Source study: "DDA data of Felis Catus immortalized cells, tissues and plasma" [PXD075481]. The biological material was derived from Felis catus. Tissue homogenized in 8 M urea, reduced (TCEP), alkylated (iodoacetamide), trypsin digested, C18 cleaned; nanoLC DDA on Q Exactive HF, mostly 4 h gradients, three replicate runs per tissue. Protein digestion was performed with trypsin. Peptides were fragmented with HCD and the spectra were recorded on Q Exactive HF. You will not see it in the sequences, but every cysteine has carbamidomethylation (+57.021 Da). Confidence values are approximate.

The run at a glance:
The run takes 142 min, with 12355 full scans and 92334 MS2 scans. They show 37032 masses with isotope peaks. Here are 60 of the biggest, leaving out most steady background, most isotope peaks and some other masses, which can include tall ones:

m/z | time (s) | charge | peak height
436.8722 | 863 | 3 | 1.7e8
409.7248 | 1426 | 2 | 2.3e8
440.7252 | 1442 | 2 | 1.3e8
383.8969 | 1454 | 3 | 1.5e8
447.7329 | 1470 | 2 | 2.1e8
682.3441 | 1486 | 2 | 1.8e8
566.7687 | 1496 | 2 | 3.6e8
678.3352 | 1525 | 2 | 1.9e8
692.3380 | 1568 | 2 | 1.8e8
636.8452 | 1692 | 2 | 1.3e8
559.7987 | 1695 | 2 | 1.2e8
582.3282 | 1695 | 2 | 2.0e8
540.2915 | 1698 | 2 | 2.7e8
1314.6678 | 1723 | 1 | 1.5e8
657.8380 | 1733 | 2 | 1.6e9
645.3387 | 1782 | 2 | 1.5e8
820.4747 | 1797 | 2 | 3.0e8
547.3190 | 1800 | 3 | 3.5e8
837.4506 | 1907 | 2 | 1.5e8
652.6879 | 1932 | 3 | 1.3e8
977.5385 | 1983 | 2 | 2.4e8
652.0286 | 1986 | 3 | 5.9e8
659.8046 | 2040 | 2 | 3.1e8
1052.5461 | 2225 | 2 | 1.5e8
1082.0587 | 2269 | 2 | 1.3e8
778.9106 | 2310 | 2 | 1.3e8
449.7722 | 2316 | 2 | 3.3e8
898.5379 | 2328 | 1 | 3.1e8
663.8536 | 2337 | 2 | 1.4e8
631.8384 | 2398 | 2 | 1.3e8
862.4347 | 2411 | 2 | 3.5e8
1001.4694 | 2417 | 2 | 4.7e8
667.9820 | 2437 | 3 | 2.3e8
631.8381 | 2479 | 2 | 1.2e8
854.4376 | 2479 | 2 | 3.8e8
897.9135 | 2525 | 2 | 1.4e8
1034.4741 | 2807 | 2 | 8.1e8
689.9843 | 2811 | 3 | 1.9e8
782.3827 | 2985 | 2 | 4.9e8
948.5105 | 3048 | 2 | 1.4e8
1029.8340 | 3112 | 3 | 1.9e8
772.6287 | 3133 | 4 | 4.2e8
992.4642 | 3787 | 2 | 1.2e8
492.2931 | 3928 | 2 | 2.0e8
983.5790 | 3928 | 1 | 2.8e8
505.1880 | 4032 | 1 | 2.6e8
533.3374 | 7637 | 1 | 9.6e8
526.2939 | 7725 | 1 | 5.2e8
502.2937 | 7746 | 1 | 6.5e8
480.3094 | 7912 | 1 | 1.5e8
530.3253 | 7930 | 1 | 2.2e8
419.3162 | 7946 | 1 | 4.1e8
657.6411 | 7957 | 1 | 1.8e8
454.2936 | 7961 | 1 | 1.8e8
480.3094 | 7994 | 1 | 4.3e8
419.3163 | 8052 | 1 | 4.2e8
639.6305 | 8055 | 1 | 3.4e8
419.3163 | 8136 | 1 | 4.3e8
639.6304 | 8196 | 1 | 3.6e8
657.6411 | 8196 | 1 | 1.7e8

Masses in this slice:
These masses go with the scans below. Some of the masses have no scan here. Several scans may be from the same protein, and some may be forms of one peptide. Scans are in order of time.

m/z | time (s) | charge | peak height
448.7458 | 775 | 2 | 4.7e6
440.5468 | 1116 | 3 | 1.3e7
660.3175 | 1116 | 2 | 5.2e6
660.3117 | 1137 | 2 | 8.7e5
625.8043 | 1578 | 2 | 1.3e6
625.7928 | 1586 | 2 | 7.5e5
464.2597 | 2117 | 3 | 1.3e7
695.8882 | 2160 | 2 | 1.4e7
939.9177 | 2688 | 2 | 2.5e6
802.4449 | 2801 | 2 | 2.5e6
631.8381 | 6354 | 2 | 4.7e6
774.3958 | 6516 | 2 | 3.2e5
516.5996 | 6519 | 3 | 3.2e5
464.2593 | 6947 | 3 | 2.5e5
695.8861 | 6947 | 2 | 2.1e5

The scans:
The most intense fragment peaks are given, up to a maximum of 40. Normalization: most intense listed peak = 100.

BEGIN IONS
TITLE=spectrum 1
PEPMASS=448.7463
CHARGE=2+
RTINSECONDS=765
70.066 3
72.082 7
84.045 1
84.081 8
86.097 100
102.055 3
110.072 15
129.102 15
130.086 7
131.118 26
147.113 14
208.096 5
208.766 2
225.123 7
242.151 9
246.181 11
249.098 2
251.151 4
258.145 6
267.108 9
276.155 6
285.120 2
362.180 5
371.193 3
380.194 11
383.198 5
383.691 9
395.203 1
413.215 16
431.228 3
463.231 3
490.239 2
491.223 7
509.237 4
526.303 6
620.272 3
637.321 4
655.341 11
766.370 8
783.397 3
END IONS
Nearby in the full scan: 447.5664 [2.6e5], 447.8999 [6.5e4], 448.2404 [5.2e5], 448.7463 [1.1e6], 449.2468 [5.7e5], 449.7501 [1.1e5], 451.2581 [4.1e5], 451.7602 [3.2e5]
Rank 1: LQELHEK
Certainty: 99%
Source protein: Apolipoprotein A-I (APOA1, A0ABI7YH13)
Annotated peaks: 147.113 [y1]; 276.155 [y2]; 413.215 [y3]; 526.303 [y4]; 655.341 [y5]; 783.397 [y6]; 242.151 [b2]; 371.193 [b3]; 129.102 [y1-18]; 130.086 [y1-17]; 258.145 [y2-18]; 395.203 [y3-18]; 766.370 [y6-17]; 383.198 [y6-18^2+]; 383.691 [y6-17^2+]; 225.123 [b2-17]; 249.098 [internal-HE-18]; 251.151 [internal-LH]; 267.108 [internal-HE]; 362.180 [internal-ELH-18]; 380.194 [internal-ELH]; 509.237 [internal-ELHE]; 84.045 [imm. E-18]; 84.081 [imm. K-17]; 86.097 [imm. L/I]; 102.055 [imm. E]; 110.072 [imm. H]

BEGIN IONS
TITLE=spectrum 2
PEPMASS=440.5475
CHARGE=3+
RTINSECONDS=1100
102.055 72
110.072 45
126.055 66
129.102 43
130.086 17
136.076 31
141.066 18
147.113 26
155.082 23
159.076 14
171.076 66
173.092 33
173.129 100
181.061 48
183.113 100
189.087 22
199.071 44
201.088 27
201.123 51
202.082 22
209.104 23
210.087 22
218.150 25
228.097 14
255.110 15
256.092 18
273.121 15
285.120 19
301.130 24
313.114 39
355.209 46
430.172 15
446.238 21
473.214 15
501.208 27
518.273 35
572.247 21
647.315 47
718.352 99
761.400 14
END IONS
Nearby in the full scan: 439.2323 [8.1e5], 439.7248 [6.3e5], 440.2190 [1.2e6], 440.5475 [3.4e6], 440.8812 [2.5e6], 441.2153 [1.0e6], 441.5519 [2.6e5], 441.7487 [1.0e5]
Rank 1: ESGGASLAEYHAK
Certainty: 99%
Source protein: Apolipoprotein A-I (APOA1, A0ABI7YH13)
Annotated peaks: 147.113 [y1]; 218.150 [y2]; 355.209 [y3]; 518.273 [y4]; 647.315 [y5]; 718.352 [y6]; 129.102 [y1-18]; 130.086 [y1-17]; 201.123 [y2-17]; 199.071 [b2-18]; 256.092 [b3-18]; 313.114 [b4-18]; 102.055 [a1]; 189.087 [a2]; 141.066 [internal-AS-18]; 159.076 [internal-AS]; 173.092 [internal-AE-28]; 201.088 [internal-AE]; 202.082 [internal-SGG]; 209.104 [internal-HA]; 273.121 [internal-SGGA]; 301.130 [internal-YH]; 430.172 [internal-EYH]; 501.208 [internal-AEYH]; 110.072 [imm. H]; 136.076 [imm. Y]

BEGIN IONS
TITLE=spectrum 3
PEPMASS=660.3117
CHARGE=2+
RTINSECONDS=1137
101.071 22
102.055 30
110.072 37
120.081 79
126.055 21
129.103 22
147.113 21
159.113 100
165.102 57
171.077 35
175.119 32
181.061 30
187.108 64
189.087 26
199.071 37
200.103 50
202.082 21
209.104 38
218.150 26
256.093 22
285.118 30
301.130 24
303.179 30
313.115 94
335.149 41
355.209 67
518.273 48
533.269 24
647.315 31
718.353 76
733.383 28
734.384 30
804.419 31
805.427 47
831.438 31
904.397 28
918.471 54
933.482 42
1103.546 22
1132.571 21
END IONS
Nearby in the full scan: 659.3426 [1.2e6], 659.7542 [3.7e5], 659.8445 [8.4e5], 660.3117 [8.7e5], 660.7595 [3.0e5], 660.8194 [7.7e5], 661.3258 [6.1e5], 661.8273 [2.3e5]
The same neutral mass as scan 2, in a different charge state. Shared peaks include that scan's y1, y2, y3, y4, y5 and y6.
Rank 1: ESGGASLAEYHAK
Certainty: 99%
Source protein: Apolipoprotein A-I (APOA1, A0ABI7YH13)
Annotated peaks: 147.113 [y1]; 218.150 [y2]; 355.209 [y3]; 518.273 [y4]; 647.315 [y5]; 718.353 [y6]; 831.438 [y7]; 918.471 [y8]; 1103.546 [y11]; 129.103 [y1-18]; 199.071 [b2-18]; 256.093 [b3-18]; 313.115 [b4-18]; 102.055 [a1]; 189.087 [a2]; 202.082 [internal-SGG]; 110.072 [imm. H]

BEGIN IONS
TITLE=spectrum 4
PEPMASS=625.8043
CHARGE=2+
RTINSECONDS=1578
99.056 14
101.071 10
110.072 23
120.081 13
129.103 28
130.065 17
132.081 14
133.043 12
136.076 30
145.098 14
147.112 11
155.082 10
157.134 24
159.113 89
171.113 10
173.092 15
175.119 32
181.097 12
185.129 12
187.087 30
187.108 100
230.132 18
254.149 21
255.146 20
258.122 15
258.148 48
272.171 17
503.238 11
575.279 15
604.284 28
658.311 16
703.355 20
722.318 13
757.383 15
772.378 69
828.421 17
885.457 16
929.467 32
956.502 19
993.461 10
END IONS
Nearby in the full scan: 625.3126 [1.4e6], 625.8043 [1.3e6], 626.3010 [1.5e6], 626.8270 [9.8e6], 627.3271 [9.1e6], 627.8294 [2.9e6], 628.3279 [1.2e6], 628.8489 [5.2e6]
Rank 1: AWTAVM[Oxidation]AEAER
Certainty: 90%
Source protein: Protein kinase C and casein kinase substrate in neurons 2 (PACSIN2, A0ABI7Y6R8)
Annotated peaks: 175.119 [y1]; 575.279 [y5]; 722.318 [y6]; 993.461 [y9]; 258.122 [b2]; 757.383 [y7-64]; 828.421 [y8-64]; 929.467 [y9-64]; 658.311 [b6-18]; 230.132 [a2]

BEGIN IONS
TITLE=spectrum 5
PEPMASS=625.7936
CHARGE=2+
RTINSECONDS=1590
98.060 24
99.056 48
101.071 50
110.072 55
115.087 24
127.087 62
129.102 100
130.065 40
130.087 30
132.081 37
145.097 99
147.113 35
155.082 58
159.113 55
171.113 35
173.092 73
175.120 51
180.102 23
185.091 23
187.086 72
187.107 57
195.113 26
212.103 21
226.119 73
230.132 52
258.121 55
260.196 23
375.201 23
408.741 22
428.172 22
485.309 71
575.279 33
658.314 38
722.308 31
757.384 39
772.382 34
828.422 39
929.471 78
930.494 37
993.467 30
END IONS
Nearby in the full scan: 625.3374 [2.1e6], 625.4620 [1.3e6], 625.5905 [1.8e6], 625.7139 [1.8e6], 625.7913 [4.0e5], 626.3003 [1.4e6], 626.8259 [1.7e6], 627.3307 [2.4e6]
The same precursor as scan 4 and at about the same time. Recurring here: that scan's b2, y1, y5, y6 and y9.
Rank 1: AWTAVM[Oxidation]AEAER
Certainty: 99%
Source protein: Protein kinase C and casein kinase substrate in neurons 2 (PACSIN2, A0ABI7Y6R8)
Annotated peaks: 175.120 [y1]; 375.201 [y3]; 575.279 [y5]; 722.308 [y6]; 993.467 [y9]; 258.121 [b2]; 757.384 [y7-64]; 828.422 [y8-64]; 929.471 [y9-64]; 658.314 [b6-18]; 230.132 [a2]

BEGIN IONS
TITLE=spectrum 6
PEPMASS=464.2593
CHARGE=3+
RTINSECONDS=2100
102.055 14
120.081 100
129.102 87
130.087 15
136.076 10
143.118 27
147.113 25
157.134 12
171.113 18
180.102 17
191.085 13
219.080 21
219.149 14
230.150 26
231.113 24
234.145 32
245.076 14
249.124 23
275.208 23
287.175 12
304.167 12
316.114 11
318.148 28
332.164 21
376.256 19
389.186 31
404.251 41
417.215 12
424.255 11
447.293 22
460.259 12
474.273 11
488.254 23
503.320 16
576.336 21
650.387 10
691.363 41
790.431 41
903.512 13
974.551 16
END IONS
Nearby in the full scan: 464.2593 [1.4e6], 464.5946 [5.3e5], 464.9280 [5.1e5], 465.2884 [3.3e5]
Rank 1: VGLM[Oxidation]AIVDEATKK
Certainty: 99%
Source protein: Apolipoprotein A-I (APOA1, A0ABI7YH13)
Annotated peaks: 147.113 [y1]; 275.208 [y2]; 376.256 [y3]; 447.293 [y4]; 576.336 [y5]; 691.363 [y6]; 790.431 [y7]; 903.512 [y8]; 974.551 [y9]; 417.215 [b4]; 488.254 [b5]; 130.087 [y1-17]; 424.255 [b5-64]; 129.102 [a2]; 460.259 [a5]; 316.114 [internal-DEA]; 318.148 [internal-GLM[Oxidation]]; 332.164 [internal-LM[Oxidation]A]; 389.186 [internal-GLM[Oxidation]A]; 102.055 [imm. E]

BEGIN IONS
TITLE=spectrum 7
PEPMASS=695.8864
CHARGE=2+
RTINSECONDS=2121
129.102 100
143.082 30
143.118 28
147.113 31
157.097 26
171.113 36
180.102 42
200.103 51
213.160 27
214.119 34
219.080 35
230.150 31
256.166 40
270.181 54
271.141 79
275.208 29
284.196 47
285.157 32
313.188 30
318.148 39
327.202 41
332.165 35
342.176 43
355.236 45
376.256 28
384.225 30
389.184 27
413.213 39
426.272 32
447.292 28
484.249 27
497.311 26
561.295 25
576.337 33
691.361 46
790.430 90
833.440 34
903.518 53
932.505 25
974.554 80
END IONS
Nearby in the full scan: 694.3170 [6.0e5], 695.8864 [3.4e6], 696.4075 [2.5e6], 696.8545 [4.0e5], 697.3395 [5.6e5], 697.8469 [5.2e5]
The same neutral mass as scan 6, in a different charge state and at about the same time. Shared peaks include that scan's y2, y3, y4, y5, y6, y7, y8 and y9.
Rank 1: VGLM[Oxidation]AIVDEATKK
Certainty: 99%
Source protein: Apolipoprotein A-I (APOA1, A0ABI7YH13)
Annotated peaks: 147.113 [y1]; 275.208 [y2]; 376.256 [y3]; 447.292 [y4]; 576.337 [y5]; 691.361 [y6]; 790.430 [y7]; 903.518 [y8]; 974.554 [y9]; 561.295 [y10^2+]; 157.097 [b2]; 270.181 [b3]; 129.102 [a2]; 284.196 [internal-AIV]; 318.148 [internal-GLM[Oxidation]]; 332.165 [internal-LM[Oxidation]A]; 389.184 [internal-GLM[Oxidation]A]

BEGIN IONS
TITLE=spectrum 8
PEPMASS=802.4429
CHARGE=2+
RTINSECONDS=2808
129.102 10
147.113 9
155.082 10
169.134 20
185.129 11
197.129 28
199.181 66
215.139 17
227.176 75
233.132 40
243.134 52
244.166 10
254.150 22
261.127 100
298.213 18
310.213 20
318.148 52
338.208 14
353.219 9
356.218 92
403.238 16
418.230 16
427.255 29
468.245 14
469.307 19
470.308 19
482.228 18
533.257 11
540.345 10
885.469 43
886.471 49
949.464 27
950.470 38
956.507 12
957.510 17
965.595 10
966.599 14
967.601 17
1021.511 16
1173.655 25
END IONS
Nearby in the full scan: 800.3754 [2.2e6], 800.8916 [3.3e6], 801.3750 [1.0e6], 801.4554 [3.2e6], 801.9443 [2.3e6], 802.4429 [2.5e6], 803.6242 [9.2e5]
Rank 1: M[Oxidation]LGIPVIVTEQYPK
Certainty: 90%
Source protein: Isochorismatase domain-containing protein 1 (ISOC1, A0ABI7Y884)
Annotated peaks: 147.113 [y1]; 244.166 [y2]; 1173.655 [y10]; 261.127 [b2]; 318.148 [b3]; 129.102 [y1-18]; 197.129 [b2-64]; 254.150 [b3-64]; 233.132 [a2]; 310.213 [internal-IPV]

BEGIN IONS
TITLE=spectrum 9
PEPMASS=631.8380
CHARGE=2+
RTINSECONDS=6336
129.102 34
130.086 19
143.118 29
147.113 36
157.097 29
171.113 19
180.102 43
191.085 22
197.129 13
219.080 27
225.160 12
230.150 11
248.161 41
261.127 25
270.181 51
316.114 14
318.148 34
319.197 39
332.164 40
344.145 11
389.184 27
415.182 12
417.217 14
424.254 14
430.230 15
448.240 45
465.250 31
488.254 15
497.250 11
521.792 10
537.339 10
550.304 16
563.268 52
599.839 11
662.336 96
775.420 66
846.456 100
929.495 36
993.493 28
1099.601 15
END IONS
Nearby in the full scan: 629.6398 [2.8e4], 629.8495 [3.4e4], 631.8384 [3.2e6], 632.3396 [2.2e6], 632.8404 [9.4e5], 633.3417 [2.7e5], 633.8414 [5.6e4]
Compared with scan 6, the neutral mass is about 128.09 Da lighter. The peaks in common include scan 6's b4, b5 and y1. Moved by the same mass: scan 6's y3 to 248.161 (y2 here), y4 to 319.197 (y3 here), y5 to 448.240 (y4 here), y6 to 563.268 (y5 here), y7 to 662.336 (y6 here).
Rank 1: VGLM[Oxidation]AIVDEATK
Certainty: 99%
Source protein: Apolipoprotein A-I (APOA1, A0ABI7YH13)
Annotated peaks: 147.113 [y1]; 248.161 [y2]; 319.197 [y3]; 448.240 [y4]; 563.268 [y5]; 662.336 [y6]; 775.420 [y7]; 846.456 [y8]; 993.493 [y9]; 497.250 [y9^2+]; 157.097 [b2]; 270.181 [b3]; 417.217 [b4]; 488.254 [b5]; 130.086 [y1-17]; 230.150 [y2-18]; 430.230 [y4-18]; 929.495 [y9-64]; 465.250 [y9-64^2+]; 1099.601 [y11-64]; 424.254 [b5-64]; 537.339 [b6-64]; 129.102 [a2]; 599.839 [parent-64^2+]; 143.118 [internal-GL-28]; 171.113 [internal-GL]; 191.085 [internal-M[Oxidation]A-28]; 219.080 [internal-M[Oxidation]A]; 261.127 [internal-LM[Oxidation]]; 316.114 [internal-DEA]; 318.148 [internal-GLM[Oxidation]]; 332.164 [internal-LM[Oxidation]A]; 344.145 [internal-VDE]; 389.184 [internal-GLM[Oxidation]A]; 415.182 [internal-VDEA]

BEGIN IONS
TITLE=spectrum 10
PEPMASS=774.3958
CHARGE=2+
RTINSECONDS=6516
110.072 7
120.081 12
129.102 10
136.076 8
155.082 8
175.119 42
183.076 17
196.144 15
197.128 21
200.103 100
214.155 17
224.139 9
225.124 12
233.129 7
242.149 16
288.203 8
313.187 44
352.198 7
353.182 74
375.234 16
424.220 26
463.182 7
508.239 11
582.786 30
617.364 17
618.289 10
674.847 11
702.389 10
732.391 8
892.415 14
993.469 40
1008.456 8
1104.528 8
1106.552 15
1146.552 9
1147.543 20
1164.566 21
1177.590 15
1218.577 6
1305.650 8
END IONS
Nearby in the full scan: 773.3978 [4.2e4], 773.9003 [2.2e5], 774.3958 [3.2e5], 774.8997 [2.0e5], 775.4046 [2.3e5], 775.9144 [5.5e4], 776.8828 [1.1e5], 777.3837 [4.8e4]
Rank 1: AQLAPYSDELRER
Certainty: 90%
Source protein: Apolipoprotein A-I (APOA1, A0ABI7YH13)
Annotated peaks: 175.119 [y1]; 702.389 [y5]; 1164.566 [y9]; 582.786 [y9^2+]; 674.847 [y11^2+]; 200.103 [b2]; 313.187 [b3]; 1146.552 [y9-18]; 1147.543 [y9-17]; 1218.577 [y10-17]; 183.076 [b2-17]; 463.182 [internal-PYSD]; 136.076 [imm. Y]
Probably co-isolated: QLQALTCDLESLR/2 at m/z 773.90, with 242.149 [b2]; 288.203 [y2]; 375.234 [y3]; 617.364 [y5]; 732.391 [y6]; 892.415 [y7]; 993.469 [y8]; 1106.552 [y9]; 1177.590 [y10]; 1305.650 [y11]

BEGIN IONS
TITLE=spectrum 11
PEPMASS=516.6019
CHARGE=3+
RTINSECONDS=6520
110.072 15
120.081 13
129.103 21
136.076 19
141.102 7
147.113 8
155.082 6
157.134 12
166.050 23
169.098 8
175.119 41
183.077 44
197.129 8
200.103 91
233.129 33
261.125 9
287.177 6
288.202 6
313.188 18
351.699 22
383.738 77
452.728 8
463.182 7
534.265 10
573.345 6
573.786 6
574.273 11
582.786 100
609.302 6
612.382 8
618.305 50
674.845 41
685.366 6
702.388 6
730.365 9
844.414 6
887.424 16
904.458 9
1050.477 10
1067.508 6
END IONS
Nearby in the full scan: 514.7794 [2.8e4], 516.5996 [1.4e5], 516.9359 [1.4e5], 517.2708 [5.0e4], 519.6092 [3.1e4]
The same neutral mass as scan 10, at another charge and at about the same time. Recurring here: that scan's b2, b3, y1, y5, y9^2+ and y11^2+.
Rank 1: AQLAPYSDELRER
Certainty: 99%
Source protein: Apolipoprotein A-I (APOA1, A0ABI7YH13)
Annotated peaks: 175.119 [y1]; 573.345 [y4]; 287.177 [y4^2+]; 702.388 [y5]; 351.699 [y5^2+]; 904.458 [y7]; 452.728 [y7^2+]; 1067.508 [y8]; 534.265 [y8^2+]; 582.786 [y9^2+]; 618.305 [y10^2+]; 674.845 [y11^2+]; 200.103 [b2]; 313.188 [b3]; 685.366 [y5-17]; 887.424 [y7-17]; 1050.477 [y8-17]; 573.786 [y9-18^2+]; 574.273 [y9-17^2+]; 609.302 [y10-18^2+]; 730.365 [y12-17^2+]; 183.077 [b2-17]; 141.102 [internal-AP-28]; 169.098 [internal-AP]; 233.129 [internal-PY-28]; 261.125 [internal-PY]; 463.182 [internal-PYSD]; 136.076 [imm. Y]

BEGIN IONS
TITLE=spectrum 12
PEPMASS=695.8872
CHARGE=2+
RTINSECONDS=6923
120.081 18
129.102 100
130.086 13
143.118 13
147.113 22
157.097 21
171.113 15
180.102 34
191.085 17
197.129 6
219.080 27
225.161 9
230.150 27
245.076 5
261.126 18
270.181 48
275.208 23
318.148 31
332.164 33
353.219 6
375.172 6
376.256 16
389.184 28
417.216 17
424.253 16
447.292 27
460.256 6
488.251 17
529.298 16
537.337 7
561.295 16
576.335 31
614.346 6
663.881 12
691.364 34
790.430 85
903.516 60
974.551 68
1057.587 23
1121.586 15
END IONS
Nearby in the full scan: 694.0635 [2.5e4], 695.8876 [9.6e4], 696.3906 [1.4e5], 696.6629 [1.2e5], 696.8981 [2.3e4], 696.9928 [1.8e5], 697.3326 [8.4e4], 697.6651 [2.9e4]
Same precursor as scan 7, but 80 min later. Recurring here: scan 7's y3, y4, y5, y6, y7, y8, y9 and y10^2+.
Rank 1: VGLM[Oxidation]AIVDEATKK
Certainty: 99%
Source protein: Apolipoprotein A-I (APOA1, A0ABI7YH13)
Annotated peaks: 147.113 [y1]; 275.208 [y2]; 376.256 [y3]; 447.292 [y4]; 576.335 [y5]; 691.364 [y6]; 790.430 [y7]; 903.516 [y8]; 974.551 [y9]; 1121.586 [y10]; 561.295 [y10^2+]; 157.097 [b2]; 270.181 [b3]; 417.216 [b4]; 488.251 [b5]; 130.086 [y1-17]; 1057.587 [y10-64]; 529.298 [y10-64^2+]; 353.219 [b4-64]; 424.253 [b5-64]; 537.337 [b6-64]; 129.102 [a2]; 460.256 [a5]; 663.881 [parent-64^2+]; 143.118 [internal-GL-28]; 171.113 [internal-GL]; 191.085 [internal-M[Oxidation]A-28]; 219.080 [internal-M[Oxidation]A]; 230.150 [internal-TK]; 245.076 [internal-DE]; 261.126 [internal-LM[Oxidation]]; 318.148 [internal-GLM[Oxidation]]; 332.164 [internal-LM[Oxidation]A]; 389.184 [internal-GLM[Oxidation]A]

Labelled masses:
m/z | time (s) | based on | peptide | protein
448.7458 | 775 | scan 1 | LQELHEK | APOA1
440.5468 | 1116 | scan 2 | ESGGASLAEYHAK | APOA1
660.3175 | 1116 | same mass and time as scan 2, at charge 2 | ESGGASLAEYHAK | APOA1
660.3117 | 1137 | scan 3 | ESGGASLAEYHAK | APOA1
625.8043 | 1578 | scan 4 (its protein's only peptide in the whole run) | AWTAVM[Oxidation]AEAER | PACSIN2 (rests on one peptide)
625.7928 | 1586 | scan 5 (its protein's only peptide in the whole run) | AWTAVM[Oxidation]AEAER | PACSIN2 (rests on one peptide)
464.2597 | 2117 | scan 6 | VGLM[Oxidation]AIVDEATKK | APOA1
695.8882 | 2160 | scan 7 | VGLM[Oxidation]AIVDEATKK | APOA1
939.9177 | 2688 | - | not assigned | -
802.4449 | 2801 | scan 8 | M[Oxidation]LGIPVIVTEQYPK | ISOC1
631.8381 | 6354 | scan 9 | VGLM[Oxidation]AIVDEATK | APOA1
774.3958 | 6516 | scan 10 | AQLAPYSDELRER | APOA1
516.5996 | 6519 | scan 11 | AQLAPYSDELRER | APOA1
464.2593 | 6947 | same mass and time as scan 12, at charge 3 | VGLM[Oxidation]AIVDEATKK | APOA1
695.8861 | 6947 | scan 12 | VGLM[Oxidation]AIVDEATKK | APOA1

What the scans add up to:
- Scans 1, 2, 3, 6, 7, 9, 10, 11 and 12: 5 peptides of Apolipoprotein A-I (APOA1, A0ABI7YH13). These scans cover residues 207-213, 234-246, 256-268 and 300-312 of its 316 residues.